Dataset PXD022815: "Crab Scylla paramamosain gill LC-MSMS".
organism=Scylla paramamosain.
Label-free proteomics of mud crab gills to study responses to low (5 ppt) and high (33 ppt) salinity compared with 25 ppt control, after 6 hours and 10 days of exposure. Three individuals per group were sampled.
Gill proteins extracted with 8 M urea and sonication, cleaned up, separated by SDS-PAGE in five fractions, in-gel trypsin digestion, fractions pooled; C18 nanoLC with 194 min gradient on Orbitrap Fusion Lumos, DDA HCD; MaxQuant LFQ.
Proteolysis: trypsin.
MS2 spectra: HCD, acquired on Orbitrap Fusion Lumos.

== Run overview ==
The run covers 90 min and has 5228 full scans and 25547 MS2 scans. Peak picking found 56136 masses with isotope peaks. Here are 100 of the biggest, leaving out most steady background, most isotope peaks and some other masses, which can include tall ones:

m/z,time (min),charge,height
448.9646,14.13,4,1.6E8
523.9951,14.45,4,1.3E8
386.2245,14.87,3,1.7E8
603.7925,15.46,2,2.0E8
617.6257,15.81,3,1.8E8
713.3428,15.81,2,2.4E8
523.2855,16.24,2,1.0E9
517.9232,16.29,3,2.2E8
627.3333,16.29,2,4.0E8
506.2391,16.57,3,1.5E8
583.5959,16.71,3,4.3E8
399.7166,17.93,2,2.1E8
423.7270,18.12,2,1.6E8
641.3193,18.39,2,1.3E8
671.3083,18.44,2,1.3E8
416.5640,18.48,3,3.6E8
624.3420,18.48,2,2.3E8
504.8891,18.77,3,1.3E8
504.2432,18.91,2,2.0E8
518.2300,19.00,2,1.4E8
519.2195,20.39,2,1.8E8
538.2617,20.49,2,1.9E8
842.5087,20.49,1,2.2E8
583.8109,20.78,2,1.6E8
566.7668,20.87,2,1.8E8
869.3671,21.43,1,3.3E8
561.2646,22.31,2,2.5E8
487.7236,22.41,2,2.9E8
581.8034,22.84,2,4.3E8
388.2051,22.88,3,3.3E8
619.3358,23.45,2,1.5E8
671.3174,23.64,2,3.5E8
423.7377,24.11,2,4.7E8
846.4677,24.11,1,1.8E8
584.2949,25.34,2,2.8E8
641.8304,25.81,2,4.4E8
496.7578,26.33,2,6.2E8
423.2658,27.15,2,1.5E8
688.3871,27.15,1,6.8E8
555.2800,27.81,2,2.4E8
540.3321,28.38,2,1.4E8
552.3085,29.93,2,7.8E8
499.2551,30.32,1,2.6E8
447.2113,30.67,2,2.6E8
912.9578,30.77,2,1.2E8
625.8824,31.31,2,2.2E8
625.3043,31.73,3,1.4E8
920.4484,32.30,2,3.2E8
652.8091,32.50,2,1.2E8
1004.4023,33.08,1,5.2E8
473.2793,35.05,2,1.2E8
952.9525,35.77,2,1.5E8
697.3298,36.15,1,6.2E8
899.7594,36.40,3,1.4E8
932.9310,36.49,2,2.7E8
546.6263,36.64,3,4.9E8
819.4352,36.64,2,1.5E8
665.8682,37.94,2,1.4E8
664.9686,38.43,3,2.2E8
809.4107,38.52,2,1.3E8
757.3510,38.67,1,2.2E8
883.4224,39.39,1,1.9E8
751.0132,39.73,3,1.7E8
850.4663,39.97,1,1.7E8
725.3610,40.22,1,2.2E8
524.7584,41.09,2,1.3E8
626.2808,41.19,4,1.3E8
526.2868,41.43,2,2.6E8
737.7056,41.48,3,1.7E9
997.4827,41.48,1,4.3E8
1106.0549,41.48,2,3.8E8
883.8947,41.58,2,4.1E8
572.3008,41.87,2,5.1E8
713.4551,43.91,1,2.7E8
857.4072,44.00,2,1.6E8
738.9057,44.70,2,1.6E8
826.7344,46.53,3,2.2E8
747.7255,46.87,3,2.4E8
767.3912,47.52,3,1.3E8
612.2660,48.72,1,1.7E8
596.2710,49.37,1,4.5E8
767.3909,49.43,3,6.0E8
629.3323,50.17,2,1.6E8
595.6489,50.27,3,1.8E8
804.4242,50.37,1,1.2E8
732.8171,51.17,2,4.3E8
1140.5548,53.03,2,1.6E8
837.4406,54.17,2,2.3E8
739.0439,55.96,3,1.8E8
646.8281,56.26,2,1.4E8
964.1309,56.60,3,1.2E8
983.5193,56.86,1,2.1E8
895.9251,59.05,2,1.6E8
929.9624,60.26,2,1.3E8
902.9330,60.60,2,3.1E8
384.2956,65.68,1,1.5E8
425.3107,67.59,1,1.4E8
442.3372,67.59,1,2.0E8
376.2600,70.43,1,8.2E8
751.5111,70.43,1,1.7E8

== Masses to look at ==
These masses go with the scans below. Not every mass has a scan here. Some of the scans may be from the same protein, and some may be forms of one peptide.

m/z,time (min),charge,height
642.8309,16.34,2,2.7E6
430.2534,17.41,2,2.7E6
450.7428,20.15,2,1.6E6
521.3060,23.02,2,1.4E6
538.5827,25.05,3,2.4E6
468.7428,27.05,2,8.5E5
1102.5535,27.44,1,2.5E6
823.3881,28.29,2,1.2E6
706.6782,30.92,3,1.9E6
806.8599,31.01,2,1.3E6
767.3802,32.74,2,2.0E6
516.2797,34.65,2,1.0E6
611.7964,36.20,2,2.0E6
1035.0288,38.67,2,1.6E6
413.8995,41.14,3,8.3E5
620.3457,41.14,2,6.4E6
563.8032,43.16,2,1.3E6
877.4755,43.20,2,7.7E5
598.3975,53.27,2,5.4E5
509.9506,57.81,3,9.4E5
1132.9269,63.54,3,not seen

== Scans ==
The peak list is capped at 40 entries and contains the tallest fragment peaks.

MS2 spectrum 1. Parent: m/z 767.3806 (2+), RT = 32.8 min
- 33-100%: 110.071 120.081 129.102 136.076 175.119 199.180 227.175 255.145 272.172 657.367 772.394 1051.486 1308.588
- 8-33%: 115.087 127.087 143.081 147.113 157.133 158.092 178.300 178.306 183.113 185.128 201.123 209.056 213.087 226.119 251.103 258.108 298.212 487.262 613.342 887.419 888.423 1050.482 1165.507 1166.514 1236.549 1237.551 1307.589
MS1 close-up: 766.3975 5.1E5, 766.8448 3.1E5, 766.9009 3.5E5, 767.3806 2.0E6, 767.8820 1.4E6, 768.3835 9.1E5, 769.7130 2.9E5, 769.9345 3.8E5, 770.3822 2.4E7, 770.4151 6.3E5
Ranked matches:
#1 ILAADYDDGLNTPR (0.99)
Protein: Clip domain-containing protein (O3P69_013269, A0AAW0TZ98)
Fragment annotation:
175.12: y1 +R
272.17: y2 +P
487.26: y4 +NT
657.37: y6 +GL
772.39: y7 +D
887.42: y8 +D
1050.48: y9 +Y
1165.51: y10 +D
1236.55: y11 +A
1307.59: y12 +A
227.18: b2 +IL
298.21: b3 +A
158.09: y1-NH3
255.15: y2-NH3
199.18: a2
115.09: int. AA-CO
143.08: int. AA
157.13: int. LA-CO
185.13: int. LA
258.11: int. AAD
136.08: Imm-Y

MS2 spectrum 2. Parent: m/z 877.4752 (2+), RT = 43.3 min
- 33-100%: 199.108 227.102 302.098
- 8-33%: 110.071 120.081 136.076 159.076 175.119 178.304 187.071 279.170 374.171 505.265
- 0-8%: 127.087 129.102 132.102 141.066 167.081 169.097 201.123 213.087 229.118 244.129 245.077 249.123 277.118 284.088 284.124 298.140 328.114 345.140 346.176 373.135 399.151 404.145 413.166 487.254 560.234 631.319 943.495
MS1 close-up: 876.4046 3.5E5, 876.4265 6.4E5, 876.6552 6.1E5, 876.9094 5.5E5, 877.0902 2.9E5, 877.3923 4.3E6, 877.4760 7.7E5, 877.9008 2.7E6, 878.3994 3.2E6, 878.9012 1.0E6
Ranked matches:
#1 VVEEAALVVQNIGEQR (0.60)
#2 something else (0.40)
Protein: Zinc finger RNA-binding protein (O3P69_000562, A0AAW0UTW1), if the peptide is right
Fragment annotation:
175.12: y1 +R
943.50: y8

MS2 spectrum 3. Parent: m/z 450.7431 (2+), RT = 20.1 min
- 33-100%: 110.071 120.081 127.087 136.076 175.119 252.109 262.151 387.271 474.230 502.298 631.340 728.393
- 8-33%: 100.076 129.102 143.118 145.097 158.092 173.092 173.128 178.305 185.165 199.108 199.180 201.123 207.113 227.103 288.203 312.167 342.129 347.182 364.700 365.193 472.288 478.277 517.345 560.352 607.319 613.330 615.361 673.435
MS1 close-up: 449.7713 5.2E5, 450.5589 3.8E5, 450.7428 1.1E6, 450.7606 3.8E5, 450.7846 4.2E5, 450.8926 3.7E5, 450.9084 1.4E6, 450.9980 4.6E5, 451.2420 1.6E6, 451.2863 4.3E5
Ranked matches:
#1 ATPEDLVR (0.98)
Protein: Talin-2 (O3P69_000954, A0AAW0UWY4)
Fragment annotation:
175.12: y1 +R
387.27: y3 +LV
502.30: y4 +D
631.34: y5 +E
728.39: y6 +P
364.70: y6^2
173.09: b2 +AT
158.09: y1-NH3
613.33: y5-H2O
145.10: a2
342.13: int. PED

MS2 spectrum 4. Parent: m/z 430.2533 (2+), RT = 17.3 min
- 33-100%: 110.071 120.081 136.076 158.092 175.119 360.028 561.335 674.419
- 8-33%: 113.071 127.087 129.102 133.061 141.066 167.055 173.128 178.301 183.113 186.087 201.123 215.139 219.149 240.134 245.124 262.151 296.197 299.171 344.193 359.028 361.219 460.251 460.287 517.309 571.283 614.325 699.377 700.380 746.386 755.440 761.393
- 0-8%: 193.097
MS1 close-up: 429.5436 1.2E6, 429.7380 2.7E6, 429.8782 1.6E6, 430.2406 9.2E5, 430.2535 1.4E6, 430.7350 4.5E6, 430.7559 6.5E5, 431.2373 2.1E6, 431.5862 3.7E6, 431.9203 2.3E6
Ranked matches:
#1 NALTVVSR (0.99)
Protein: Talin-2 (O3P69_000954, A0AAW0UWY4)
Fragment annotation:
175.12: y1 +R
262.15: y2 +S
361.22: y3 +V
460.29: y4 +V
561.34: y5 +T
674.42: y6 +L
186.09: b2 +NA
299.17: b3 +L
245.12: y2-NH3
344.19: y3-NH3
158.09: a2
173.13: int. TV-CO
183.11: int. TV-H2O
201.12: int. TV
215.14: int. LT

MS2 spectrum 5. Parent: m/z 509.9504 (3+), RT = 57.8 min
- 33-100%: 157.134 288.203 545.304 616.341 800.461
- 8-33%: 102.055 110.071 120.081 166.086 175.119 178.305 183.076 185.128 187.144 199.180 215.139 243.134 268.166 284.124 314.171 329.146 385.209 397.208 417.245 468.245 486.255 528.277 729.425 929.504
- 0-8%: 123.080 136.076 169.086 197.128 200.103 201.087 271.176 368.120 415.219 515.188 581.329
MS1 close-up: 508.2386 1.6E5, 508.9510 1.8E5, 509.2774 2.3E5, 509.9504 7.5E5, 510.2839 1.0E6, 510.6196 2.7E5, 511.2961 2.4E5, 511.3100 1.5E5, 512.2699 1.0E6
Ranked matches:
#1 ALEATIEAIAQEIR (0.99)
Protein: Talin-2 (O3P69_000954, A0AAW0UWY4)
Fragment annotation:
175.12: y1 +R
288.20: y2 +I
417.25: y3 +E
545.30: y4 +Q
616.34: y5 +A
729.43: y6 +I
800.46: y7 +A
929.50: y8 +E
185.13: b2 +AL
314.17: b3 +E
385.21: b4 +A
486.26: b5 +T
271.18: y2-NH3
528.28: y4-NH3
468.25: b5-H2O
581.33: b6-H2O
157.13: a2
183.08: int. EA-H2O
187.14: int. TI-CO
197.13: int. TI-H2O
200.10: int. AQ
201.09: int. EA
215.14: int. TI
243.13: int. LE
329.15: int. AQE
415.22: int. LEAT
102.06: Imm-E

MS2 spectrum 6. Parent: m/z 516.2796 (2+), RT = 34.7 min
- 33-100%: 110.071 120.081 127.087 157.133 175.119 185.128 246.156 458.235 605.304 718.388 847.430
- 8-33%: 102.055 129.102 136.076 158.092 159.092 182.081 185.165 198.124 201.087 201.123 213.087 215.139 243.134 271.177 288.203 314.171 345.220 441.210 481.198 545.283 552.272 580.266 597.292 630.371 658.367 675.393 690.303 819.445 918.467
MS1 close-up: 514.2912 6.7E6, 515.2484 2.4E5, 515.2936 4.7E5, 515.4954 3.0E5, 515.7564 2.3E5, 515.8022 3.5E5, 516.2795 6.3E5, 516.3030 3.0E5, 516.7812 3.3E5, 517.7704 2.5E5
Ranked matches:
#1 LAELFPDAR (0.99)
Protein: PH domain-containing protein (O3P69_015417, A0AAW0T5M2)
Fragment annotation:
175.12: y1 +R
246.16: y2 +A
458.24: y4 +PD
605.30: y5 +F
718.39: y6 +L
847.43: y7 +E
918.47: y8 +A
185.13: b2 +LA
314.17: b3 +E
158.09: y1-NH3
441.21: y4-NH3
157.13: a2
201.09: int. AE
213.09: int. PD
215.14: int. EL-CO
243.13: int. EL
102.06: Imm-E
120.08: Imm-F

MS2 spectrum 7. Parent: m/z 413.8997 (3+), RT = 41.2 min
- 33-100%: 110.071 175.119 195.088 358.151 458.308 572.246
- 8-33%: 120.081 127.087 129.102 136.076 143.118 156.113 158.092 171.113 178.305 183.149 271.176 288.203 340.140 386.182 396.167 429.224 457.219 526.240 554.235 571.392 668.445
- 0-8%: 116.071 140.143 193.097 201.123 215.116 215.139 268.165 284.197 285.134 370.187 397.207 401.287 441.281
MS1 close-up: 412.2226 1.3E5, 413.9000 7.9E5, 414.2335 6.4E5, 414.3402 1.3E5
Ranked matches:
#1 HGYVDPLGILR (0.99)
Protein: Uncharacterized protein (O3P69_006335, A0AAW0U1Y2)
Fragment annotation:
175.12: y1 +R
288.20: y2 +L
401.29: y3 +I
458.31: y4 +G
571.39: y5 +L
668.45: y6 +P
195.09: b2 +HG
358.15: b3 +Y
457.22: b4 +V
572.25: b5 +D
158.09: y1-NH3
271.18: y2-NH3
441.28: y4-NH3
340.14: b3-H2O
554.24: b5-H2O
429.22: a4
143.12: int. LG-CO
171.11: int. LG
268.17: int. PLG
284.20: int. LGI
110.07: Imm-H
136.08: Imm-Y

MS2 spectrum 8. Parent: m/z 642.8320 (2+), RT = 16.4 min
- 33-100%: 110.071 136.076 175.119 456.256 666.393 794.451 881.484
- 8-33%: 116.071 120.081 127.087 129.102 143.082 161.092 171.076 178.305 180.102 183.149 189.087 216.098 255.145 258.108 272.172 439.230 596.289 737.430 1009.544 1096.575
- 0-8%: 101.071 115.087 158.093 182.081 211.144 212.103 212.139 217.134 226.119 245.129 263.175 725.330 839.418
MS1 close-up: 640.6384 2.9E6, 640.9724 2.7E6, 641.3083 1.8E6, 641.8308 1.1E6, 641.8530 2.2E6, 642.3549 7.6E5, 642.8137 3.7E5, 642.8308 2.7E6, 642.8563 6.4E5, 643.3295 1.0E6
Ranked matches:
#1 STSQSGAPLPSPR (0.99)
Protein: Clip domain-containing protein (O3P69_013269, A0AAW0TZ98)
Fragment annotation:
175.12: y1 +R
272.17: y2 +P
456.26: y4 +PS
666.39: y6 +PL
737.43: y7 +A
794.45: y8 +G
881.48: y9 +S
1009.54: y10 +Q
1096.58: y11 +S
189.09: b2 +ST
158.09: y1-NH3
255.15: y2-NH3
439.23: y4-NH3
171.08: b2-H2O
258.11: b3-H2O
161.09: a2
183.15: int. PL-CO
211.14: int. PL
216.10: int. SQ
226.12: int. GAP
101.07: Imm-Q

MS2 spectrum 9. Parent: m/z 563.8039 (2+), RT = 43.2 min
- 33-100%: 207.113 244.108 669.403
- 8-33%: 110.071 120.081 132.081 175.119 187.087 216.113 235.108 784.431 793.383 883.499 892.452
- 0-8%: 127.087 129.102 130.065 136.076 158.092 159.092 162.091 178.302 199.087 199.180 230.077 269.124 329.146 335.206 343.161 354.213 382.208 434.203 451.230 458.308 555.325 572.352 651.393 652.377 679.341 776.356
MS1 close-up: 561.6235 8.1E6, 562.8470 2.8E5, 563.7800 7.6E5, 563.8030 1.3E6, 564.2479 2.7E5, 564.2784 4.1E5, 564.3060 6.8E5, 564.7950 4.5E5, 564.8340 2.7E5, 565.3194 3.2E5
Ranked matches:
#1 GWVDPNGLLR (0.99)
Protein: Uncharacterized protein (O3P69_006335, A0AAW0U1Y2)
Fragment annotation:
175.12: y1 +R
458.31: y4 +GLL
572.35: y5 +N
669.40: y6 +P
335.21: y6^2
784.43: y7 +D
883.50: y8 +V
244.11: b2 +GW
158.09: y1-NH3
555.33: y5-NH3
652.38: y6-NH3
216.11: a2
269.12: int. PNG
382.21: int. PNGL
159.09: Imm-W

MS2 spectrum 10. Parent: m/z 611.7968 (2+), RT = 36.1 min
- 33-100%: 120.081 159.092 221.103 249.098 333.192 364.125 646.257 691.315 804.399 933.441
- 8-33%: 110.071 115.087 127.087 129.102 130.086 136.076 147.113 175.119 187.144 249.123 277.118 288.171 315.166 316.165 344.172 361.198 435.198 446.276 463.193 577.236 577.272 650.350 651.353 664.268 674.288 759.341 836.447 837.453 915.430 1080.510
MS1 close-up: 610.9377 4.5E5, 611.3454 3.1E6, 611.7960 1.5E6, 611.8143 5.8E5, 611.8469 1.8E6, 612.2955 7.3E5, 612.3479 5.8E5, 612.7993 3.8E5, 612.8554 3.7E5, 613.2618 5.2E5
Ranked matches:
#1 AAFELNSEWR (0.99)
Protein: aldehyde dehydrogenase (NAD(+)) (O3P69_009466, A0AAW0SVM7)
Fragment annotation:
175.12: y1 +R
361.20: y2 +W
577.27: y4 +SE
691.32: y5 +N
804.40: y6 +L
933.44: y7 +E
1080.51: y8 +F
344.17: y2-NH3
674.29: y5-NH3
915.43: y7-H2O
115.09: a2
249.12: int. FE-CO
277.12: int. FE
315.17: int. LNS
120.08: Imm-F
159.09: Imm-W

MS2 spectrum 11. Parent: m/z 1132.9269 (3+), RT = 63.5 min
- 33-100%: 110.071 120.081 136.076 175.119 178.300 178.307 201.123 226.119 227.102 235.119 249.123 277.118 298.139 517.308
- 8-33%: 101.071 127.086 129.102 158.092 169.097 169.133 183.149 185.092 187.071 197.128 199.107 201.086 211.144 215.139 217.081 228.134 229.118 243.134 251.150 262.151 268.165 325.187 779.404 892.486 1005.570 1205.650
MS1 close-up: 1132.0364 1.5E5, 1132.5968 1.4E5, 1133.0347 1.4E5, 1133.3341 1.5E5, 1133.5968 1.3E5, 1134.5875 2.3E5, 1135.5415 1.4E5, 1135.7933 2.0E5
Ranked matches:
#1 FEAPEALFQPHLINVEGQGIAELLFDTIQR picked at isotope +1 (0.60)
#2 something else (0.40)
Protein: Actin-related protein 2 (O3P69_003542, A0AAW0UK02), if the peptide is right
Fragment annotation:
175.12: y1 +R
517.31: y4 +TIQ
779.40: y6 +FD
892.49: y7 +L
1005.57: y8 +L
1205.65: y10 +AE
277.12: b2 +FE
158.09: y1-NH3
249.12: a2
298.14: int. EAP
101.07: Imm-Q
110.07: Imm-H
120.08: Imm-F

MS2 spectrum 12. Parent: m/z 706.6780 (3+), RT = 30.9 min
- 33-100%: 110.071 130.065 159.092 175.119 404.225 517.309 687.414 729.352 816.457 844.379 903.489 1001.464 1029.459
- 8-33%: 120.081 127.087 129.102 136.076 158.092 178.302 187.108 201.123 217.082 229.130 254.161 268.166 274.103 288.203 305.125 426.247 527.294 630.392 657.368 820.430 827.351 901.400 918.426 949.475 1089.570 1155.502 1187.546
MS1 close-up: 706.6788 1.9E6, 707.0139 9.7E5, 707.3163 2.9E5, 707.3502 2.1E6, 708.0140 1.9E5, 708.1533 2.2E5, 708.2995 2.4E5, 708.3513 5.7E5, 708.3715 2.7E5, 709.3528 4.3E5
Ranked matches:
#1 RPTATSDDGQWSEGLISAAR (0.99)
Protein: Talin-2 (O3P69_000954, A0AAW0UWY4)
Fragment annotation:
175.12: y1 +R
404.23: y4 +SAA
517.31: y5 +I
630.39: y6 +L
687.41: y7 +G
816.46: y8 +E
903.49: y9 +S
1089.57: y10 +W
254.16: b2 +RP
426.25: b4 +TA
527.29: b5 +T
729.35: b7 +SD
844.38: b8 +D
901.40: b9 +G
1029.46: b10 +Q
158.09: y1-NH3
229.13: y2-NH3
827.35: b8-NH3
1001.46: a10
201.12: int. IS
217.08: int. SE
274.10: int. SEG
159.09: Imm-W

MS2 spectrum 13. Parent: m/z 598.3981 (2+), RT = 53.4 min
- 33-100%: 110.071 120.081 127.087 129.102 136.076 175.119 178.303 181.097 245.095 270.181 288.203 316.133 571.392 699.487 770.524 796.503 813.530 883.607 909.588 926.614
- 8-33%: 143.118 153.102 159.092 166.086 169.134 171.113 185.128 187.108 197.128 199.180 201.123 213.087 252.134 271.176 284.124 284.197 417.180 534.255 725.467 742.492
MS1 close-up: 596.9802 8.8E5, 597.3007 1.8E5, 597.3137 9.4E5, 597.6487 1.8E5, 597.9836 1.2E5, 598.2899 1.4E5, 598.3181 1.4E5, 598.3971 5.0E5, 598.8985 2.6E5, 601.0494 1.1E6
Ranked matches:
#1 VGILAK(carb)GLLLR (0.90)
Protein: Zinc finger RNA-binding protein (O3P69_000562, A0AAW0UTW1)
Fragment annotation:
175.12: y1 +R
288.20: y2 +L
571.39: y5 +GLL
742.49: y6 +K(carb)
813.53: y7 +A
926.61: y8 +L
270.18: b3 +VGI
271.18: y2-NH3
725.47: y6-NH3
796.50: y7-NH3
909.59: y8-NH3
129.10: a2
284.20: int. GIL

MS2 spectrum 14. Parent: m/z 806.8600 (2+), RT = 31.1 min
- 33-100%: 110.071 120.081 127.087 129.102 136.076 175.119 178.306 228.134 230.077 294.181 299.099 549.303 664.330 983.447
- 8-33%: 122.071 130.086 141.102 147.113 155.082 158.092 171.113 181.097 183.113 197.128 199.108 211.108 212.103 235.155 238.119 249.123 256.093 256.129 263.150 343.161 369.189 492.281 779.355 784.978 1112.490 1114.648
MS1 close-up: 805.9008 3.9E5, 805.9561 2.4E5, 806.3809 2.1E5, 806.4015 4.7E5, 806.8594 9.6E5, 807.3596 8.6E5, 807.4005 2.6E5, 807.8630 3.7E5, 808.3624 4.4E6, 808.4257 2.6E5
Ranked matches:
#1 INDSAEGFDDGPTFK (0.99)
Protein: Talin-2 (O3P69_000954, A0AAW0UWY4)
Fragment annotation:
147.11: y1 +K
294.18: y2 +F
492.28: y4 +PT
549.30: y5 +G
664.33: y6 +D
779.36: y7 +D
983.45: y9 +GF
1112.49: y10 +E
228.13: b2 +IN
343.16: b3 +D
129.10: y1-H2O
130.09: y1-NH3
211.11: b2-NH3
238.12: int. GPT-H2O
256.13: int. GPT
120.08: Imm-F

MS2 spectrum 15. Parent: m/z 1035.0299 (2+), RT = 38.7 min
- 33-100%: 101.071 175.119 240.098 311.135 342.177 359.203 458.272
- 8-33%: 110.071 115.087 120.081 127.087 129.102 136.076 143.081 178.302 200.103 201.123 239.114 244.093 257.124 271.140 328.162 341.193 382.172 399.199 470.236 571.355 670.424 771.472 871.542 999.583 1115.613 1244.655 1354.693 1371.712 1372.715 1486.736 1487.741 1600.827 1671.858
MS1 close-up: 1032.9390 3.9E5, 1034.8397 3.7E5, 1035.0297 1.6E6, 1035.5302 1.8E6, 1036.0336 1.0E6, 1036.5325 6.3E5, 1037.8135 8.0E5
Ranked matches:
#1 AAQQAIDQEDEVTVIVPSR (0.99)
Protein: Talin-2 (O3P69_000954, A0AAW0UWY4)
Fragment annotation:
175.12: y1 +R
359.20: y3 +PS
458.27: y4 +V
571.36: y5 +I
670.42: y6 +V
771.47: y7 +T
999.58: y9 +EV
1371.71: y12 +QED
1486.74: y13 +D
143.08: b2 +AA
271.14: b3 +Q
399.20: b4 +Q
470.24: b5 +A
341.19: y3-H2O
342.18: y3-NH3
1354.69: y12-NH3
382.17: b4-NH3
115.09: a2
200.10: int. AQ
201.12: int. VT
244.09: int. DQ
257.12: int. QQ
328.16: int. AQQ
101.07: Imm-Q
1372.72: y12+i

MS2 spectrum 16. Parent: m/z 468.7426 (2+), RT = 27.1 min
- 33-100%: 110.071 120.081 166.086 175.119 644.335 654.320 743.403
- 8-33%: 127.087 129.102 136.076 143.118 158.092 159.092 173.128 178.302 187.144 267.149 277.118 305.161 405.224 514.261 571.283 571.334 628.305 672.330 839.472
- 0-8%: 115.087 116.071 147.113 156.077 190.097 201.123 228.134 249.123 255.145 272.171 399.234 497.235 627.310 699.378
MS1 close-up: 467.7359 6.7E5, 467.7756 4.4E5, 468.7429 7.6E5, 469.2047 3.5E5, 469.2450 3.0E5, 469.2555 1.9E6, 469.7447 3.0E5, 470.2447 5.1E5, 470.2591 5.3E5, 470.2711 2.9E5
Ranked matches:
#1 RLEDGTVF (0.98)
Protein: Uncharacterized protein (O3P69_006335, A0AAW0U1Y2)
Fragment annotation:
166.09: y1 +F
399.23: b3 +RLE
514.26: b4 +D
571.28: b5 +G
672.33: b6 +T
497.24: b4-NH3
249.12: b4-NH3^2
654.32: b6-H2O
644.34: a6
120.08: Imm-F

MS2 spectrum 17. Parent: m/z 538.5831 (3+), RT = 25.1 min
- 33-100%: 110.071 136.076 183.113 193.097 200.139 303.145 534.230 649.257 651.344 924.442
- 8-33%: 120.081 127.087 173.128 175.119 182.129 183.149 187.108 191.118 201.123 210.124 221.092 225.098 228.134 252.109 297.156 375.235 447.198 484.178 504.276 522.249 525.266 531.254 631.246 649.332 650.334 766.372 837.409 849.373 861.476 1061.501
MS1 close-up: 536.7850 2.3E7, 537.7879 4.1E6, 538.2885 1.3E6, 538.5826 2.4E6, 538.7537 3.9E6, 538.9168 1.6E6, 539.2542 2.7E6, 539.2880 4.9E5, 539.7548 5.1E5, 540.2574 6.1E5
Ranked matches:
#1 GYAFNHSADFETVR (0.99)
Protein: Actin-related protein 2 (O3P69_003542, A0AAW0UK02)
Fragment annotation:
175.12: y1 +R
375.24: y3 +TV
504.28: y4 +E
651.34: y5 +F
766.37: y6 +D
837.41: y7 +A
924.44: y8 +S
1061.50: y9 +H
531.25: y9^2
221.09: b2 +GY
522.25: y9-H2O^2
193.10: a2
173.13: int. TV-CO
183.11: int. TV-H2O
201.12: int. TV
225.10: int. HS
252.11: int. NH
110.07: Imm-H
120.08: Imm-F
136.08: Imm-Y

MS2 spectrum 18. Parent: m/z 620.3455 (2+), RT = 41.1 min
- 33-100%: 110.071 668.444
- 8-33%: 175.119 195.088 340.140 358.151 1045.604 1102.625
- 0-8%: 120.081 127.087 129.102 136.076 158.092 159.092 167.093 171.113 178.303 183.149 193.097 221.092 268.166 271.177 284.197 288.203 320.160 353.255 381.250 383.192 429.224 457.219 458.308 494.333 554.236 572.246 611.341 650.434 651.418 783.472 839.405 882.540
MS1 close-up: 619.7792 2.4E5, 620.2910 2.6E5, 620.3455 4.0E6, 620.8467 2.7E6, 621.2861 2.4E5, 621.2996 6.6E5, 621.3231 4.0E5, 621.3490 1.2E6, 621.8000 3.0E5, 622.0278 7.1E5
The same neutral mass as scan 7, at another charge and at about the same time. The peaks in common include that scan's b2, b3, b4, b5, y1, y2, y4 and y6.
Ranked matches:
#1 HGYVDPLGILR (0.99)
Protein: Uncharacterized protein (O3P69_006335, A0AAW0U1Y2)
Fragment annotation:
175.12: y1 +R
288.20: y2 +L
458.31: y4 +GI
668.44: y6 +PL
783.47: y7 +D
882.54: y8 +V
1045.60: y9 +Y
1102.63: y10 +G
195.09: b2 +HG
358.15: b3 +Y
457.22: b4 +V
572.25: b5 +D
839.41: b8 +PLG
158.09: y1-NH3
271.18: y2-NH3
651.42: y6-NH3
340.14: b3-H2O
554.24: b5-H2O
167.09: a2
429.22: a4
611.34: precursor-H2O^2
171.11: int. LG
193.10: int. GY-CO
221.09: int. GY
268.17: int. PLG
284.20: int. LGI
320.16: int. GYV
381.25: int. PLGI
383.19: int. DPLG
494.33: int. PLGIL
110.07: Imm-H
136.08: Imm-Y

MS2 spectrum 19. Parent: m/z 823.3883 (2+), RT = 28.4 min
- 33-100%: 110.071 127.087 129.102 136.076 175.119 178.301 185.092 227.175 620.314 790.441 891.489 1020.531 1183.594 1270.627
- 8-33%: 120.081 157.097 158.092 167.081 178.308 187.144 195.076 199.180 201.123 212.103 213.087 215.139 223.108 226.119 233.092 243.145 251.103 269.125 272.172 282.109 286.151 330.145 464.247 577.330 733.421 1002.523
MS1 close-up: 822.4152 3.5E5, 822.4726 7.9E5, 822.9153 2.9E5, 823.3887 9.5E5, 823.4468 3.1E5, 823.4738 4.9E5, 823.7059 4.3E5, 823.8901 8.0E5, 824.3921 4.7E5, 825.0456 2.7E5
Ranked matches:
#1 YDPSYETGGVITSTR (0.99)
Protein: Talin-2 (O3P69_000954, A0AAW0UWY4)
Fragment annotation:
175.12: y1 +R
464.25: y4 +TST
577.33: y5 +I
733.42: y7 +GV
790.44: y8 +G
891.49: y9 +T
1020.53: y10 +E
1183.59: y11 +Y
1270.63: y12 +S
158.09: y1-NH3
1002.52: y10-H2O
251.10: a2
129.10: int. GV-CO
157.10: int. GV
167.08: int. PS-H2O
185.09: int. PS
187.14: int. IT-CO
213.09: int. DP
215.14: int. IT
136.08: Imm-Y

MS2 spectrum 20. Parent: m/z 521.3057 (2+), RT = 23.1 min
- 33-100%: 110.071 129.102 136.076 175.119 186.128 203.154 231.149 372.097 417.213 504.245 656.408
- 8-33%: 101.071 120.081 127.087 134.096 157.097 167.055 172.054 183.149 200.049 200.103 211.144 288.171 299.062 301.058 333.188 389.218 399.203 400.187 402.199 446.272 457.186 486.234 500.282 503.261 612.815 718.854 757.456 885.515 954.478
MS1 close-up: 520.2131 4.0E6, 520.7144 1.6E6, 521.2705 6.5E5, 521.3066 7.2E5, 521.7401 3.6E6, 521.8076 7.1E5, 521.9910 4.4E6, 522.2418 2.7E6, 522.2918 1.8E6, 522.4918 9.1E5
Ranked matches:
#1 VGQTLGTIPR (0.90)
Fragment annotation:
175.12: y1 +R
656.41: y6
757.46: y7 +T
885.52: y8 +Q
157.10: b2 +VG
129.10: a2
101.07: Imm-Q

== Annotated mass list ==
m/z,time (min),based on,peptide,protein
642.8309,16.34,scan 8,STSQSGAPLPSPR,Clip domain-containing protein (A0AAW0TZ98)
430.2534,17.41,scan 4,NALTVVSR,Talin-2 (A0AAW0UWY4)
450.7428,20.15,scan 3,ATPEDLVR,Talin-2 (A0AAW0UWY4)
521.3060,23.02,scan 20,VGQTLGTIPR,-
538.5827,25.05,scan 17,GYAFNHSADFETVR,Actin-related protein 2 (A0AAW0UK02)
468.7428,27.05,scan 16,RLEDGTVF,Uncharacterized protein (A0AAW0U1Y2)
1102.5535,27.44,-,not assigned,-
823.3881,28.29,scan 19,YDPSYETGGVITSTR,Talin-2 (A0AAW0UWY4)
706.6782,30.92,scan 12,RPTATSDDGQWSEGLISAAR,Talin-2 (A0AAW0UWY4)
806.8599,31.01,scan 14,INDSAEGFDDGPTFK,Talin-2 (A0AAW0UWY4)
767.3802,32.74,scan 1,ILAADYDDGLNTPR,Clip domain-containing protein (A0AAW0TZ98)
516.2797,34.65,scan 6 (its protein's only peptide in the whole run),LAELFPDAR,PH domain-containing protein (A0AAW0T5M2) (rests on one peptide)
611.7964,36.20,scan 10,AAFELNSEWR,aldehyde dehydrogenase (NAD(+)) (A0AAW0SVM7)
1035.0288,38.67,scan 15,AAQQAIDQEDEVTVIVPSR,Talin-2 (A0AAW0UWY4)
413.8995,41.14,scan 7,HGYVDPLGILR,Uncharacterized protein (A0AAW0U1Y2)
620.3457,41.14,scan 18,HGYVDPLGILR,Uncharacterized protein (A0AAW0U1Y2)
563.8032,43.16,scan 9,GWVDPNGLLR,Uncharacterized protein (A0AAW0U1Y2)
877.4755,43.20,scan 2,VVEEAALVVQNIGEQR (uncertain),"Zinc finger RNA-binding protein (A0AAW0UTW1), if the peptide is right"
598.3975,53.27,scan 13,VGILAK(carb)GLLLR,Zinc finger RNA-binding protein (A0AAW0UTW1)
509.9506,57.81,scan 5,ALEATIEAIAQEIR,Talin-2 (A0AAW0UWY4)
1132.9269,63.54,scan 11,FEAPEALFQPHLINVEGQGIAELLFDTIQR picked at isotope +1 (uncertain),"Actin-related protein 2 (A0AAW0UK02), if the peptide is right"

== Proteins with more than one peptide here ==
- Scans 1 and 8: 2 peptides of Clip domain-containing protein (O3P69_013269, A0AAW0TZ98). These scans cover residues 251-277 of its 796 residues.
- Scans 3, 4, 5, 12, 14, 15 and 19: 7 peptides of Talin-2 (O3P69_000954, A0AAW0UWY4). These scans cover residues 2163-2176, 2188-2195, 2284-2291, 2397-2416, 2491-2509, 2568-2582 and 2634-2648 of its 2708 residues.
- Scans 7, 9, 16 and 18: 3 peptides of Uncharacterized protein (O3P69_006335, A0AAW0U1Y2). These scans cover residues 56-63, 67-76 and 263-273 of its 301 residues.